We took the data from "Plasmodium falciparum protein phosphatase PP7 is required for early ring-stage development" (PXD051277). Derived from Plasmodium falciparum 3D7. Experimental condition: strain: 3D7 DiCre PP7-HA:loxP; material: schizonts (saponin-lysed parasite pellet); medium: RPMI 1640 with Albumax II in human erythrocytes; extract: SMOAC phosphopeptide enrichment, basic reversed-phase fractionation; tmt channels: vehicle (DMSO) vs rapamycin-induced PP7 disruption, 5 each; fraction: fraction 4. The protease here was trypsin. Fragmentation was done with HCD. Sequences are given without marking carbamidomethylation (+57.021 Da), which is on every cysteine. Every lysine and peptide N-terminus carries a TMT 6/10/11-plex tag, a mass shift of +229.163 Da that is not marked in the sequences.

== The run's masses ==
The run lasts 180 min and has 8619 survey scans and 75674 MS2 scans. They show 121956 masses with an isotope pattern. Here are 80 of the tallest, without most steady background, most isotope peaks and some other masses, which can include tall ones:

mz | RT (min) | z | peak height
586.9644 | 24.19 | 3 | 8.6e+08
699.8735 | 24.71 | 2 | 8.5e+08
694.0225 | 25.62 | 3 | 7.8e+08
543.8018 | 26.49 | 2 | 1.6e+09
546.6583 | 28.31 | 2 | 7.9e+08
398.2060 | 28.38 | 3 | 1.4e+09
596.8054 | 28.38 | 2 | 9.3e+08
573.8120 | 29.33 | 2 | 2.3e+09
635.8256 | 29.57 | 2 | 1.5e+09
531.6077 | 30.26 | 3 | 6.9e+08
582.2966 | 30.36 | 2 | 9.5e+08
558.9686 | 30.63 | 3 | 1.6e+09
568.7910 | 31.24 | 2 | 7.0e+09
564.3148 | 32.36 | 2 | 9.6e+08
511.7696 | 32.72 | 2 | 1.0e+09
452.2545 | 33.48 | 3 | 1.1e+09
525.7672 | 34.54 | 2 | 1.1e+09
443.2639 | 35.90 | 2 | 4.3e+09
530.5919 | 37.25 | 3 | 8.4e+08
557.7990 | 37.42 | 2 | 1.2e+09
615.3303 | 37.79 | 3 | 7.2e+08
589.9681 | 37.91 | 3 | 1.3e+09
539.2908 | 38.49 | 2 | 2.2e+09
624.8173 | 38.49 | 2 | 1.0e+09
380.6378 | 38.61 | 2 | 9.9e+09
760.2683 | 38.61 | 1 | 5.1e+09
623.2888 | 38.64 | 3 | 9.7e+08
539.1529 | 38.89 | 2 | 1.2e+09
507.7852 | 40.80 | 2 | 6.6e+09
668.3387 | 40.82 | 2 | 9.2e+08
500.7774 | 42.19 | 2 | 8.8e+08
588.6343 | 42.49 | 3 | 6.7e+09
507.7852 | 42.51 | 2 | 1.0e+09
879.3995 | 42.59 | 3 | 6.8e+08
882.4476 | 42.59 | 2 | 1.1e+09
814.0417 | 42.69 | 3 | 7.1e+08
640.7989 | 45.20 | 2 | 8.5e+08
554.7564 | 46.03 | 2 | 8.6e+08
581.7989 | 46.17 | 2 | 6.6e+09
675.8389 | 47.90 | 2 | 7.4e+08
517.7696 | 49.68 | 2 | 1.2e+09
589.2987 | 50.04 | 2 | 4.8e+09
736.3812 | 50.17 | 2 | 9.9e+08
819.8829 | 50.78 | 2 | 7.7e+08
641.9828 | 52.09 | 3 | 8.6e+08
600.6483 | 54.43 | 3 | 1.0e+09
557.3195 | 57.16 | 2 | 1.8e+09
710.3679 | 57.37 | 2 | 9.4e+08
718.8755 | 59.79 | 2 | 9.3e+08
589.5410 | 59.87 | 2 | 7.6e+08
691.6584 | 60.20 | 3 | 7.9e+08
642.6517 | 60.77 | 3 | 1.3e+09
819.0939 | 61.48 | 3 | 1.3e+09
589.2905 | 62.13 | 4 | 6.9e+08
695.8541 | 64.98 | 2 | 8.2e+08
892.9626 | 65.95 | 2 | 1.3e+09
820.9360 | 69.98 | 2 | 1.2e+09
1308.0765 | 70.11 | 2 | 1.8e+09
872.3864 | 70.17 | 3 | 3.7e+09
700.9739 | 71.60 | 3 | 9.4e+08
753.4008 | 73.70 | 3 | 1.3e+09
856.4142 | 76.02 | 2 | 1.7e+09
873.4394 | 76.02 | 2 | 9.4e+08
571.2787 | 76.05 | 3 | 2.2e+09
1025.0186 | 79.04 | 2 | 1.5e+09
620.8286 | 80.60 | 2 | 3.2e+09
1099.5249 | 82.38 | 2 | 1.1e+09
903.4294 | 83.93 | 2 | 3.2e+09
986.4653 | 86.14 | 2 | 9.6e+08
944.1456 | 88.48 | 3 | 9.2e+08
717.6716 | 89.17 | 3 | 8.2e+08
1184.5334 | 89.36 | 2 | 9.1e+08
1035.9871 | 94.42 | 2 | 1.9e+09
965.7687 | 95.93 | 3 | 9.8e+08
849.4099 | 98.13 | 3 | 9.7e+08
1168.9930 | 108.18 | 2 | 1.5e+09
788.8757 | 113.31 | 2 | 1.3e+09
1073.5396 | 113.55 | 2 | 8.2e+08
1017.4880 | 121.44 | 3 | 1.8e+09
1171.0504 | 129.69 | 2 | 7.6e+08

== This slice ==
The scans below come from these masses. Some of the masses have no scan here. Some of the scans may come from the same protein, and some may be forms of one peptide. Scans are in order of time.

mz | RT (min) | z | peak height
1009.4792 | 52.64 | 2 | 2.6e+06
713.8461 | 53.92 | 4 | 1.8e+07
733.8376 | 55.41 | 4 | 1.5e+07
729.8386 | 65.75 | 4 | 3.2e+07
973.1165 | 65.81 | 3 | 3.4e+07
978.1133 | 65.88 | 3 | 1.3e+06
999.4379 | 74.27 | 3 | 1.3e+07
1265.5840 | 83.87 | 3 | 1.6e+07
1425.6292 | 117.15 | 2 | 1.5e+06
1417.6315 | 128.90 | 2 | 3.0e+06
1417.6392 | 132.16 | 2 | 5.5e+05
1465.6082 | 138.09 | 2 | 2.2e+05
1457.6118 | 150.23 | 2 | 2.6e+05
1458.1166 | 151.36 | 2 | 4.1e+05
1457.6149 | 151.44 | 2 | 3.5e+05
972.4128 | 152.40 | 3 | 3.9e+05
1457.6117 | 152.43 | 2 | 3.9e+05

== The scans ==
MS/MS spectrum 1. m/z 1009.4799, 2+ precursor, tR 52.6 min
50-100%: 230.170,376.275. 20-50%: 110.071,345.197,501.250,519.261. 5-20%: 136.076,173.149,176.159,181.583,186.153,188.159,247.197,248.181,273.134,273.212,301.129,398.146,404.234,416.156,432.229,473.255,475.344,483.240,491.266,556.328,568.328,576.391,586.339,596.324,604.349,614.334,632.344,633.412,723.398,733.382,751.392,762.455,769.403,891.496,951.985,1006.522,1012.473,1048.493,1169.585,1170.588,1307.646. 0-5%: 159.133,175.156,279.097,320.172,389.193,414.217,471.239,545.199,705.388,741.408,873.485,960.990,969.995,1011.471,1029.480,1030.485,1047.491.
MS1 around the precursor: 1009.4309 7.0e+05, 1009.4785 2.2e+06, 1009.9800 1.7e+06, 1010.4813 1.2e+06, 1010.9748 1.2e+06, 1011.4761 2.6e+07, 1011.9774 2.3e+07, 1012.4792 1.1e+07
Fragment assignments:
230.170: cleaved tag
376.275: y1+
501.250: b3-H2O+
345.197: b1+
110.071: immonium H
519.261: b3+
614.334: b4-H2O+
633.412: y4+
404.234: a2+
475.344: y2+
432.229: b2+
632.344: b4+
891.496: y6+
1006.522: y7+
604.349: a4+
491.266: a3+
769.403: b5+
576.391: y3+
751.392: b5-H2O+
762.455: y5+
136.076: immonium Y
741.408: a5+
414.217: b2-H2O+
873.485: y6-H2O+
Putative peptide: DSSIHY[Phospho]DEEGTVK, 0.75 / DSS[Phospho]IHYDEEGTVK, 0.25
From: Uncharacterized protein (PF3D7_1237900, Q8I544)

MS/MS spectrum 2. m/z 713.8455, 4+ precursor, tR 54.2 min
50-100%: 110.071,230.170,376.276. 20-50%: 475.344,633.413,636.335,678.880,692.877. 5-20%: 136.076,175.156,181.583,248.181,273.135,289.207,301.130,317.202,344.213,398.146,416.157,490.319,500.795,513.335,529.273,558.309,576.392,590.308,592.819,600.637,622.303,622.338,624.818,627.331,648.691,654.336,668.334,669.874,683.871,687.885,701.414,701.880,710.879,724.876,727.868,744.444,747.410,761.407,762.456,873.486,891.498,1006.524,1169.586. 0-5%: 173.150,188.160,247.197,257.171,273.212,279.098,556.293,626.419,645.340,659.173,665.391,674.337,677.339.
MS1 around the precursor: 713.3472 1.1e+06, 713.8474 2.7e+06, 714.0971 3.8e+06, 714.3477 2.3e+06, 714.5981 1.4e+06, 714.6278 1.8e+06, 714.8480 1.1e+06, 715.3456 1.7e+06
Fragment assignments:
110.071: immonium H
376.276: y1+
230.170: cleaved tag
633.413: y4+
475.344: y2+
1006.524: y7+
136.076: immonium Y
724.876: b9-H3PO4++
668.334: b8-H3PO4++
762.456: y5+
576.392: y3+
891.498: y6+
1169.586: y8+
416.157: int. HYD
289.207: a1+
301.130: int. HY
273.135: int. HY-CO
317.202: b1+
744.444: y5-H2O+
590.308: b6++
624.818: b7-H3PO4++
873.486: y6-H2O+
279.098: int. YD
Putative peptide: SM[Oxidation]NEKDS[Phospho]SIHYDEEGTVK, 0.80 / SM[Oxidation]NEKDSS[Phospho]IHYDEEGTVK, 0.15
From: Uncharacterized protein (PF3D7_1237900, Q8I544)

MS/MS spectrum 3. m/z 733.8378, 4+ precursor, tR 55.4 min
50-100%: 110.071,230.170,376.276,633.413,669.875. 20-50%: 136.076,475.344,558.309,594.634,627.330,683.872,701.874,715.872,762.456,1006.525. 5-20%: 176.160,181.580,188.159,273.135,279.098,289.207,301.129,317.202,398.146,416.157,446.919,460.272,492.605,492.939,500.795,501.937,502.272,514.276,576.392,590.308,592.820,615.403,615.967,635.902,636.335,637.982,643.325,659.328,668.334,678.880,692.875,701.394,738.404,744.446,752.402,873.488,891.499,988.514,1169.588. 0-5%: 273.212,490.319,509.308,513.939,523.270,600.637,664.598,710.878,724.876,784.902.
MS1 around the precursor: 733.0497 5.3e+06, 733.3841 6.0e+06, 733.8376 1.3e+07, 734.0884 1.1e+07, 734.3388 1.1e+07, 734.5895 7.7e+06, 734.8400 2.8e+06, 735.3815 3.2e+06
Fragment assignments:
110.071: immonium H
376.276: y1+
230.170: cleaved tag
633.413: y4+
475.344: y2+
1006.525: y7+
762.456: y5+
136.076: immonium Y
891.499: y6+
576.392: y3+
590.308: b6++
289.207: a1+
873.488: y6-H2O+
744.446: y5-H2O+
668.334: b8-H3PO4++
317.202: b1+
988.514: y7-H2O+
643.325: b4-CH4SO+
615.403: y4-H2O+
724.876: b9-H3PO4++
Putative peptide: SM[Oxidation]NEKDSS[Phospho]IHY[Phospho]DEEGTVK, 0.35 / SM[Oxidation]NEKDS[Phospho]SIHY[Phospho]DEEGTVK, 0.35 / SM[Oxidation]NEKDS[Phospho]S[Phospho]IHYDEEGTVK, 0.30
From: Uncharacterized protein (PF3D7_1237900, Q8I544)

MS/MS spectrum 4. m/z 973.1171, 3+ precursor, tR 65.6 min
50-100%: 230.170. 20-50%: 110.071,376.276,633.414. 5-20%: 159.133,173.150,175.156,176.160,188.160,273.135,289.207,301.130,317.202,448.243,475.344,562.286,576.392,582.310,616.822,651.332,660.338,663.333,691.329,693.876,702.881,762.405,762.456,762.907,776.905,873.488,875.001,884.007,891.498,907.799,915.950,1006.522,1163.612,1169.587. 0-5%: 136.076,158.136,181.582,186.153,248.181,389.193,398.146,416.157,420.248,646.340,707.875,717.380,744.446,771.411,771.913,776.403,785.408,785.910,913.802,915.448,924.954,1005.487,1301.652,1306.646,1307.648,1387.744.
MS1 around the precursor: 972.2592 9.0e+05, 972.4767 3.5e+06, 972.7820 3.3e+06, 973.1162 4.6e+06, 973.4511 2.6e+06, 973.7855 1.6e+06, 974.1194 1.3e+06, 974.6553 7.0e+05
Fragment assignments:
230.170: cleaved tag
376.276: y1+
110.071: immonium H
633.414: y4+
582.310: b6++
317.202: b1+
475.344: y2+
891.498: y6+
1006.522: y7+
1169.587: y8+
562.286: b3+
691.329: b4+
873.488: y6-H2O+
762.456: y5+
1163.612: b6+
273.135: int. HY-CO
663.333: a4+
448.243: b2+
576.392: y3+
301.130: int. HY
289.207: a1+
616.822: b7-H3PO4++
420.248: a2+
136.076: immonium Y
1307.648: y9+ isotope
416.157: int. HYD
1306.646: y9+
744.446: y5-H2O+
Putative peptide: SMNEKDS[Phospho]S[Phospho]IHYDEEGTVK selected as M+1, 0.60 / SMNEKDS[Phospho]SIHY[Phospho]DEEGTVK selected as M+1, 0.35
From: Uncharacterized protein (PF3D7_1237900, Q8I544)

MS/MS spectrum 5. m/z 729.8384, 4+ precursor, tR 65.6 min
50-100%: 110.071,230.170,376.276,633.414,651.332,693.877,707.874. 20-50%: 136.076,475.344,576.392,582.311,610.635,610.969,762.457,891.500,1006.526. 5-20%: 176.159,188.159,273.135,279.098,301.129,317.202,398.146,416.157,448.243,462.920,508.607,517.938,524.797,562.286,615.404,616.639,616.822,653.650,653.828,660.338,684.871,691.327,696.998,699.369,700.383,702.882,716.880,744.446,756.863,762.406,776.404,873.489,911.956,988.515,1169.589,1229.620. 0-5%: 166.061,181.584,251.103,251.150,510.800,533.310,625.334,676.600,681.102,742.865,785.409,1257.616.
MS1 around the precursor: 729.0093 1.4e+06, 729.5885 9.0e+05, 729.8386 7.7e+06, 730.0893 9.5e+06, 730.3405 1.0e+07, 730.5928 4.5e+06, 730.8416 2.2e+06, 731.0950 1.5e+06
Fragment assignments:
110.071: immonium H
376.276: y1+
230.170: cleaved tag
633.414: y4+
582.311: b6++
475.344: y2+
1006.526: y7+
762.457: y5+
576.392: y3+
136.076: immonium Y
891.500: y6+
1169.589: y8+
524.797: b5++
616.822: b7-H3PO4++
873.489: y6-H2O+
744.446: y5-H2O+
416.157: int. HYD
301.129: int. HY
691.327: b4+
273.135: int. HY-CO
317.202: b1+
279.098: int. YD
562.286: b3+
988.515: y7-H2O+
756.863: b9-H3PO4++
448.243: b2+
615.404: y4-H2O+
653.828: y9++
251.150: int. IH
251.103: int. YD-CO
Putative peptide: SMNEKDS[Phospho]S[Phospho]IHYDEEGTVK, 0.45 / SMNEKDS[Phospho]SIHY[Phospho]DEEGTVK, 0.45
From: Uncharacterized protein (PF3D7_1237900, Q8I544)

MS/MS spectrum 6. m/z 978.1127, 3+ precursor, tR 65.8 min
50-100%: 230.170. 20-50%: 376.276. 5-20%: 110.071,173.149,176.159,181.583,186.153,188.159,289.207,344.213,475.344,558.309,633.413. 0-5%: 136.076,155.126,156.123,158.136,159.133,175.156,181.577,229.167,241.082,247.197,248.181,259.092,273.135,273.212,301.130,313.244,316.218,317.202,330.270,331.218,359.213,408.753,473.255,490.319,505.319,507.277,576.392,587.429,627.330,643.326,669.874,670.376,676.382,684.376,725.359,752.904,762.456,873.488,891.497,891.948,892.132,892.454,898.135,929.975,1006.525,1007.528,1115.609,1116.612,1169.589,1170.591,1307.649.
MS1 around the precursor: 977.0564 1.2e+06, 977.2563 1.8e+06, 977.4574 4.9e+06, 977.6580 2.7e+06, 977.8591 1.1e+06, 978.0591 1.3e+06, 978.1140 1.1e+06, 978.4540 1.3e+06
Fragment assignments:
230.170: cleaved tag
376.276: y1+
110.071: immonium H
633.413: y4+
475.344: y2+
289.207: a1+
317.202: b1+
136.076: immonium Y
1007.528: y7+ isotope
1170.591: y8+ isotope
1169.589: y8+
1006.525: y7+
891.497: y6+
873.488: y6-H2O+
1116.612: b6-CH4SO+ isotope
1115.609: b6-CH4SO+
762.456: y5+
576.392: y3+
643.326: b4-CH4SO+
Putative peptide: SM[Oxidation]NEKDS[Phospho]S[Phospho]IHYDEEGTVK, 0.85
From: Uncharacterized protein (PF3D7_1237900, Q8I544)

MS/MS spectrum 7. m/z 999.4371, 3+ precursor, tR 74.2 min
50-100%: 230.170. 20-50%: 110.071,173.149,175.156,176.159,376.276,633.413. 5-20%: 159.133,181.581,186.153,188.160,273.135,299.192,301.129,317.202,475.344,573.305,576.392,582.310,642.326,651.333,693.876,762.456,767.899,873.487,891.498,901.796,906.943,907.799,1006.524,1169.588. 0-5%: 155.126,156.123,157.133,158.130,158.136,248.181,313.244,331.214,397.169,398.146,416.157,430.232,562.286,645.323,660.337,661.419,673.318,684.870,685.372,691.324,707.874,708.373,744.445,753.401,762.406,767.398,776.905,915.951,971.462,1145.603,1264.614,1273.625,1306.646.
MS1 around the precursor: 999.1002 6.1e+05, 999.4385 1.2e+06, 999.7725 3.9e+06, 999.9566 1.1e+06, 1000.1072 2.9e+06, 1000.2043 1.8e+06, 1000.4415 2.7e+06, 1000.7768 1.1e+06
Fragment assignments: -
Putative peptide: unknown

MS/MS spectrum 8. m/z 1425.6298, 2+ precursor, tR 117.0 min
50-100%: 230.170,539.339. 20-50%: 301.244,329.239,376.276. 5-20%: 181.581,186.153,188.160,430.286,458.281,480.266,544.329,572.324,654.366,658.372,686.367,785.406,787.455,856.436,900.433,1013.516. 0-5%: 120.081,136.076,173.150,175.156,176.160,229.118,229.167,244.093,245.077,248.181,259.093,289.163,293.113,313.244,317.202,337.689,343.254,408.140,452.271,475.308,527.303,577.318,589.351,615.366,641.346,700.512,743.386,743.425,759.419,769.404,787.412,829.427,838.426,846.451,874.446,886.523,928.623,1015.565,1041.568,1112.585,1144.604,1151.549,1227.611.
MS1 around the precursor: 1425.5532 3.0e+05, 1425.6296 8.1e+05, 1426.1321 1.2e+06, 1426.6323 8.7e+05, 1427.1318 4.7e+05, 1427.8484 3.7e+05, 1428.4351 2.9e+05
Fragment assignments:
230.170: cleaved tag
539.339: y2+
376.276: y1+
329.239: b1+
301.244: a1+
458.281: b2+
785.406: y4+
686.367: b4+
572.324: b3+
658.372: a4+
900.433: y5+
544.329: a3+
654.366: y3+
430.286: a2+
856.436: b6-H2O+
1013.516: y6+
759.419: a5+
1112.585: y7+
136.076: immonium Y
408.140: int. YED
846.451: a6+
787.412: b5+
1227.611: y8+
874.446: b6+
769.404: b5-H2O+
229.118: int. ID
245.077: int. ED
244.093: int. EN
293.113: int. EY
Putative peptide: VENNTSM[Oxidation]T[Phospho]EYEDVIDMDYK, 0.50 / VENNTSM[Oxidation]TEY[Phospho]EDVIDMDYK, 0.35 / VENNTS[Phospho]M[Oxidation]TEYEDVIDMDYK, 0.10
From: Uncharacterized protein (PF3D7_1237900, Q8I544)

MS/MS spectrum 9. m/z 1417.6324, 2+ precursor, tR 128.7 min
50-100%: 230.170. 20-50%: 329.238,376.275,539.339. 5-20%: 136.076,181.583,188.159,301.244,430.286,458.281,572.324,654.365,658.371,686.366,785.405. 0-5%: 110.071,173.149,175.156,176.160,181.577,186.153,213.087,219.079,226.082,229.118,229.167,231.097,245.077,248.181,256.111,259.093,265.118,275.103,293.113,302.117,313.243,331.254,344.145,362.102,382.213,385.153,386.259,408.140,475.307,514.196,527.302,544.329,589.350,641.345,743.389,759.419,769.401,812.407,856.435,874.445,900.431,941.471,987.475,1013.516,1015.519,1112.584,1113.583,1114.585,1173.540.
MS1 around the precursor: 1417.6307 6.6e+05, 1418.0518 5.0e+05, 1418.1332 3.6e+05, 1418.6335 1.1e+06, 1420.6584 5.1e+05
Fragment assignments:
230.170: cleaved tag
539.339: y2+
376.275: y1+
329.238: b1+
301.244: a1+
458.281: b2+
686.366: b4+
572.324: b3+
785.405: y4+
430.286: a2+
658.371: a4+
654.365: y3+
136.076: immonium Y
856.435: b6-H2O+
900.431: y5+
544.329: a3+
874.445: b6+
769.401: b5-H2O+
1013.516: y6+
245.077: int. ED
213.087: int. TE-H2O
231.097: int. TE
219.079: int. SM
344.145: int. EDV
1114.585: y7+ 2nd isotope
1113.583: y7+ isotope
229.118: int. ID
987.475: b7-H2O+
362.102: int. DMD
1112.584: y7+
Putative peptide: VENNTSMTEY[Phospho]EDVIDMDYK, 0.45 / VENNTSMT[Phospho]EYEDVIDMDYK, 0.40 / VENNTS[Phospho]MTEYEDVIDMDYK, 0.10 / VENNT[Phospho]SMTEYEDVIDMDYK, 0.05
From: Uncharacterized protein (PF3D7_1237900, Q8I544)

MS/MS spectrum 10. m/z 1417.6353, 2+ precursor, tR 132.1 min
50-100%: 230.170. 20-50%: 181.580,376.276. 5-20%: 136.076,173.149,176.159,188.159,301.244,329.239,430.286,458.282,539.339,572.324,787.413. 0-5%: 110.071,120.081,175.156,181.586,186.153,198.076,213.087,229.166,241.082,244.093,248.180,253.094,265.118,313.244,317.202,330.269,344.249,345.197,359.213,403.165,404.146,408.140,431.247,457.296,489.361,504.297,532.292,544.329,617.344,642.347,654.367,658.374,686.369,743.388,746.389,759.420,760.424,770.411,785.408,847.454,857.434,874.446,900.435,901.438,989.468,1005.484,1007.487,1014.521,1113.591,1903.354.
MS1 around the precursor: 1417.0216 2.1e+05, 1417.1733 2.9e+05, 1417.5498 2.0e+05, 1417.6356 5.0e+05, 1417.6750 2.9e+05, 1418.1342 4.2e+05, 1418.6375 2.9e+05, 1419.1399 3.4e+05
Fragment assignments:
230.170: cleaved tag
376.276: y1+
539.339: y2+
329.239: b1+
301.244: a1+
458.282: b2+
136.076: immonium Y
787.413: b5+
572.324: b3+
430.286: a2+
874.446: b6+
686.369: b4+
785.408: y4+
654.367: y3+
544.329: a3+
658.374: a4+
759.420: a5+
900.435: y5+
1005.484: b7+
Putative peptide: VENNTSMTEY[Phospho]EDVIDMDYK, 0.70 / VENNTSMT[Phospho]EYEDVIDMDYK, 0.25
From: Uncharacterized protein (PF3D7_1237900, Q8I544)

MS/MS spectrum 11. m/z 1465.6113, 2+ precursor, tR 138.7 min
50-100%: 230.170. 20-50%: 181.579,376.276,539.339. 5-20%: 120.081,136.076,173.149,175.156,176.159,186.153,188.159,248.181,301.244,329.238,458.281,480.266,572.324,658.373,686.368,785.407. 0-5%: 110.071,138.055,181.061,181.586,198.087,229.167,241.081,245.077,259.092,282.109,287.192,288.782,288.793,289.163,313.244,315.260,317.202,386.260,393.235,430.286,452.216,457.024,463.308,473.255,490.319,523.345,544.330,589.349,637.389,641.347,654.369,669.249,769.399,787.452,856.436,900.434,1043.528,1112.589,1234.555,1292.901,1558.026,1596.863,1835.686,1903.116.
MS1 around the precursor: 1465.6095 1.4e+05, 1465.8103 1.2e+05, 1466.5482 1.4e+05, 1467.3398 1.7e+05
Fragment assignments:
230.170: cleaved tag
376.276: y1+
539.339: y2+
329.238: b1+
301.244: a1+
572.324: b3+
458.281: b2+
785.407: y4+
658.373: a4+
136.076: immonium Y
686.368: b4+
900.434: y5+
769.399: b5-H2O+
430.286: a2+
856.436: b6-H3PO4+
1112.589: y7+
654.369: y3+
544.330: a3+
Putative peptide: VENNTS[Phospho]M[Oxidation]T[Phospho]EYEDVIDMDYK, 0.25 / VENNT[Phospho]SM[Oxidation]T[Phospho]EYEDVIDMDYK, 0.25 / VENNTS[Phospho]M[Oxidation]TEY[Phospho]EDVIDMDYK, 0.20 / VENNT[Phospho]SM[Oxidation]TEY[Phospho]EDVIDMDYK, 0.20
From: Uncharacterized protein (PF3D7_1237900, Q8I544)

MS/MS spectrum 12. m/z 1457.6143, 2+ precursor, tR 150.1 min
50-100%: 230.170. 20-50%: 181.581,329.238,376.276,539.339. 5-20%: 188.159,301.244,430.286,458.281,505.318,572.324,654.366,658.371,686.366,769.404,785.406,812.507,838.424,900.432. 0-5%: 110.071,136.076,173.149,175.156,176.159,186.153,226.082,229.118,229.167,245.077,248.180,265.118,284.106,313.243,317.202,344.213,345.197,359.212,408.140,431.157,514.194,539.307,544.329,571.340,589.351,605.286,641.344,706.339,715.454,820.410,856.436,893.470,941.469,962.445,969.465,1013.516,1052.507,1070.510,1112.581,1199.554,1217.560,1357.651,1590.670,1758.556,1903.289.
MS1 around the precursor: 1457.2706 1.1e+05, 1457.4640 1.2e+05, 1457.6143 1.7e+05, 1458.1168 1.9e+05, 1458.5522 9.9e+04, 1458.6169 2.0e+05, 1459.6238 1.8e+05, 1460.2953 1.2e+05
Fragment assignments:
230.170: cleaved tag
539.339: y2+
376.276: y1+
329.238: b1+
301.244: a1+
458.281: b2+
572.324: b3+
686.366: b4+
769.404: b5-H3PO4+
785.406: y4+
900.432: y5+
658.371: a4+
654.366: y3+
430.286: a2+
136.076: immonium Y
544.329: a3+
1013.516: y6+
1112.581: y7+
245.077: int. ED
229.118: int. ID
1217.560: b9-H3PO4+
856.436: b6-H3PO4+
Putative peptide: VENNT[Phospho]SMTEY[Phospho]EDVIDMDYK, 0.45 / VENNTS[Phospho]MTEY[Phospho]EDVIDMDYK, 0.30 / VENNTSMT[Phospho]EY[Phospho]EDVIDMDYK, 0.10 / VENNT[Phospho]SMT[Phospho]EYEDVIDMDYK, 0.05
From: Uncharacterized protein (PF3D7_1237900, Q8I544)

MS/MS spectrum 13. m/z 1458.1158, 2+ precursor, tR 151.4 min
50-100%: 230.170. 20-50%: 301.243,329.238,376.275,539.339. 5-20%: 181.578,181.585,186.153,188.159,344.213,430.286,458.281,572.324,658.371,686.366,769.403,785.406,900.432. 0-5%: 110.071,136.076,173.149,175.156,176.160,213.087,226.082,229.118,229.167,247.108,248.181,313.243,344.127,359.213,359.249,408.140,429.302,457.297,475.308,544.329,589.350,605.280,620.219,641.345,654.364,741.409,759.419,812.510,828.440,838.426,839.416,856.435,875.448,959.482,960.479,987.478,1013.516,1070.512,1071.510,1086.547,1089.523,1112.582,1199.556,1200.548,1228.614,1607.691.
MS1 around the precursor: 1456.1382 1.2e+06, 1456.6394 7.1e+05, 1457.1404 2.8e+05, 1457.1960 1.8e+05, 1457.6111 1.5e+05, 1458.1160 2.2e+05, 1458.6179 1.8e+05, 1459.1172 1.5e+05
Fragment assignments:
230.170: cleaved tag
539.339: y2+
376.275: y1+
301.243: a1+
329.238: b1+
458.281: b2+
769.403: b5-H3PO4+
785.406: y4+
572.324: b3+
686.366: b4+
900.432: y5+
658.371: a4+
430.286: a2+
654.364: y3+
856.435: b6-H3PO4+
136.076: immonium Y
544.329: a3+
1013.516: y6+
1112.582: y7+
408.140: int. YED
987.478: b7-H3PO4+
229.118: int. ID
359.249: y1-NH3+
Putative peptide: VENNT[Phospho]SMT[Phospho]EYEDVIDMDYK selected as M+1, 0.30 / VENNT[Phospho]SMTEY[Phospho]EDVIDMDYK selected as M+1, 0.25 / VENNTS[Phospho]MT[Phospho]EYEDVIDMDYK selected as M+1, 0.20 / VENNTS[Phospho]MTEY[Phospho]EDVIDMDYK selected as M+1, 0.15
From: Uncharacterized protein (PF3D7_1237900, Q8I544)

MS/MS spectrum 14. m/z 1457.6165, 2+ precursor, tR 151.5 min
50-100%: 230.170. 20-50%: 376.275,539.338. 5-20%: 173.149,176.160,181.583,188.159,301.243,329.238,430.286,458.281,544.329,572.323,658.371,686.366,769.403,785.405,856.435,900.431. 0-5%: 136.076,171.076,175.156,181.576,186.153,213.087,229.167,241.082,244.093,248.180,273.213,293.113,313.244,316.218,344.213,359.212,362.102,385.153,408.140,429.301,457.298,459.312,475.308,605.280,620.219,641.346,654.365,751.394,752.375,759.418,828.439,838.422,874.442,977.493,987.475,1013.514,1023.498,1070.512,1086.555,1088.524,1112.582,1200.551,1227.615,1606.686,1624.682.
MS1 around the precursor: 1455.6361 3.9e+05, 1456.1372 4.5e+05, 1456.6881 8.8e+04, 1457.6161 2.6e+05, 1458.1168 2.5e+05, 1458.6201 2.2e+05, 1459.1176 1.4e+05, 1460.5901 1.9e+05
Fragment assignments:
230.170: cleaved tag
539.338: y2+
376.275: y1+
301.243: a1+
329.238: b1+
785.405: y4+
458.281: b2+
769.403: b5-H2O+
572.323: b3+
686.366: b4+
900.431: y5+
430.286: a2+
658.371: a4+
856.435: b6-H2O+
544.329: a3+
136.076: immonium Y
1013.514: y6+
1112.582: y7+
654.365: y3+
987.475: b7-H2O+
1088.524: b8-H3PO4+
874.442: b6+
1227.615: y8+
244.093: int. EN
362.102: int. DMD
Putative peptide: VENNTSMT[Phospho]EY[Phospho]EDVIDMDYK, 0.55 / VENNT[Phospho]SMTEY[Phospho]EDVIDMDYK, 0.25 / VENNTS[Phospho]MTEY[Phospho]EDVIDMDYK, 0.15
From: Uncharacterized protein (PF3D7_1237900, Q8I544)

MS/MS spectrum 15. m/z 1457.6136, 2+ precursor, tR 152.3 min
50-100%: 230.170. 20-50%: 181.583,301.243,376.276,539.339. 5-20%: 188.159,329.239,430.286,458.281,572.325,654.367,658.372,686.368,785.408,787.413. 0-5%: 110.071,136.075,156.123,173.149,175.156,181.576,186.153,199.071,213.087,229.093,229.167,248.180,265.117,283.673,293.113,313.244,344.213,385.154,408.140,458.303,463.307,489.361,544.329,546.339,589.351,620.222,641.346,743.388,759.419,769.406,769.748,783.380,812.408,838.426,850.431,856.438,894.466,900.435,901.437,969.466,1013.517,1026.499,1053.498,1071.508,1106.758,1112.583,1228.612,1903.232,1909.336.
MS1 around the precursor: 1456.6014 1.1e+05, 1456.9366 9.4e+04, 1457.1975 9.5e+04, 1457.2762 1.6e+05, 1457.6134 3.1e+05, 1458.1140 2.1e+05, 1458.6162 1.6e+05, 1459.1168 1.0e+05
Fragment assignments:
230.170: cleaved tag
539.339: y2+
376.276: y1+
301.243: a1+
329.239: b1+
458.281: b2+
572.325: b3+
785.408: y4+
686.368: b4+
654.367: y3+
658.372: a4+
430.286: a2+
787.413: b5+
901.437: y5+ isotope
856.438: b6-H3PO4+
900.435: y5+
136.075: immonium Y
1013.517: y6+
544.329: a3+
759.419: a5+
408.140: int. YED
769.406: b5-H2O+
265.117: int. EY-CO
1112.583: y7+
293.113: int. EY
229.093: int. NN
Putative peptide: VENNTS[Phospho]MT[Phospho]EYEDVIDMDYK, 0.45 / VENNTS[Phospho]MTEY[Phospho]EDVIDMDYK, 0.40 / VENNTSMT[Phospho]EY[Phospho]EDVIDMDYK, 0.10
From: Uncharacterized protein (PF3D7_1237900, Q8I544)

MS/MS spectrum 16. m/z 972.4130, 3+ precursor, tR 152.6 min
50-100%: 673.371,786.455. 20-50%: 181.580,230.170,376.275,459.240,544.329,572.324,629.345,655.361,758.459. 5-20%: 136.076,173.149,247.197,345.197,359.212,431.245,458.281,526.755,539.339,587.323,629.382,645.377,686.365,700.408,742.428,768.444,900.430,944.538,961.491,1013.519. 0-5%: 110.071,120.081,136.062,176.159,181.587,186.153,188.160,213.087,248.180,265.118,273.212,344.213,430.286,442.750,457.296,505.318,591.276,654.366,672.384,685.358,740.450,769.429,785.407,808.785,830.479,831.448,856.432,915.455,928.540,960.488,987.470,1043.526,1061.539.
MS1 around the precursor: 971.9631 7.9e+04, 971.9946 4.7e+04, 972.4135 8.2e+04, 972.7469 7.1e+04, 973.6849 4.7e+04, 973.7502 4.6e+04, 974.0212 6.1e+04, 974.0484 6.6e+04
Fragment assignments:
230.170: cleaved tag
572.324: b3+
544.329: a3+
376.275: y1+
539.339: y2+
136.076: immonium Y
900.430: y5+
686.365: b4+
1013.519: y6+
458.281: b2+
785.407: y4+
856.432: b6-H3PO4+
430.286: a2+
987.470: b7-H3PO4+
654.366: y3+
Putative peptide: VENNTS[Phospho]MT[Phospho]EYEDVIDMDYK selected as M+1, 0.30 / VENNT[Phospho]SMT[Phospho]EYEDVIDMDYK selected as M+1, 0.25 / VENNTS[Phospho]MTEY[Phospho]EDVIDMDYK selected as M+1, 0.20 / VENNT[Phospho]SMTEY[Phospho]EDVIDMDYK selected as M+1, 0.15
From: Uncharacterized protein (PF3D7_1237900, Q8I544)

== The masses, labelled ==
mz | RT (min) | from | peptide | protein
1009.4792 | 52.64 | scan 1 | DSSIHY[Phospho]DEEGTVK (site uncertain) | Uncharacterized protein (Q8I544)
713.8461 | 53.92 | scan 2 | SM[Oxidation]NEKDS[Phospho]SIHYDEEGTVK (site uncertain) | Uncharacterized protein (Q8I544)
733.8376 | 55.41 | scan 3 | SM[Oxidation]NEKDSS[Phospho]IHY[Phospho]DEEGTVK (site uncertain) | Uncharacterized protein (Q8I544)
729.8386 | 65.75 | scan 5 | SMNEKDS[Phospho]S[Phospho]IHYDEEGTVK (site uncertain) | Uncharacterized protein (Q8I544)
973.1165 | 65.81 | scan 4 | SMNEKDS[Phospho]S[Phospho]IHYDEEGTVK selected as M+1 (site uncertain) | Uncharacterized protein (Q8I544)
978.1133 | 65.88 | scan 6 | SM[Oxidation]NEKDS[Phospho]S[Phospho]IHYDEEGTVK | Uncharacterized protein (Q8I544)
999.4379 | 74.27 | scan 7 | no label | -
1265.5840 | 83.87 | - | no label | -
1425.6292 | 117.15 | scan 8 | VENNTSM[Oxidation]T[Phospho]EYEDVIDMDYK (site uncertain) | Uncharacterized protein (Q8I544)
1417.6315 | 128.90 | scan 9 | VENNTSMTEY[Phospho]EDVIDMDYK (site uncertain) | Uncharacterized protein (Q8I544)
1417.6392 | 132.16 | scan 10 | VENNTSMTEY[Phospho]EDVIDMDYK (site uncertain) | Uncharacterized protein (Q8I544)
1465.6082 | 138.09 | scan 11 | VENNTS[Phospho]M[Oxidation]T[Phospho]EYEDVIDMDYK (site uncertain) | Uncharacterized protein (Q8I544)
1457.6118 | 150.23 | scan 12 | VENNT[Phospho]SMTEY[Phospho]EDVIDMDYK (site uncertain) | Uncharacterized protein (Q8I544)
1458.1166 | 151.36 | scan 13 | VENNT[Phospho]SMT[Phospho]EYEDVIDMDYK selected as M+1 (site uncertain) | Uncharacterized protein (Q8I544)
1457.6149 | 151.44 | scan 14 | VENNTSMT[Phospho]EY[Phospho]EDVIDMDYK (site uncertain) | Uncharacterized protein (Q8I544)
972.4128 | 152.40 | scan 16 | VENNTS[Phospho]MT[Phospho]EYEDVIDMDYK selected as M+1 (site uncertain) | Uncharacterized protein (Q8I544)
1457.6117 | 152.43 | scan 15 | VENNTS[Phospho]MT[Phospho]EYEDVIDMDYK (site uncertain) | Uncharacterized protein (Q8I544)

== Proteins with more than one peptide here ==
- Scans 1, 2, 3, 4, 5, 6, 8, 9, 10, 11, 12, 13, 14, 15 and 16: 3 peptides of Uncharacterized protein (PF3D7_1237900, Q8I544). These scans cover residues 796-813 and 858-876 of its 1188 residues.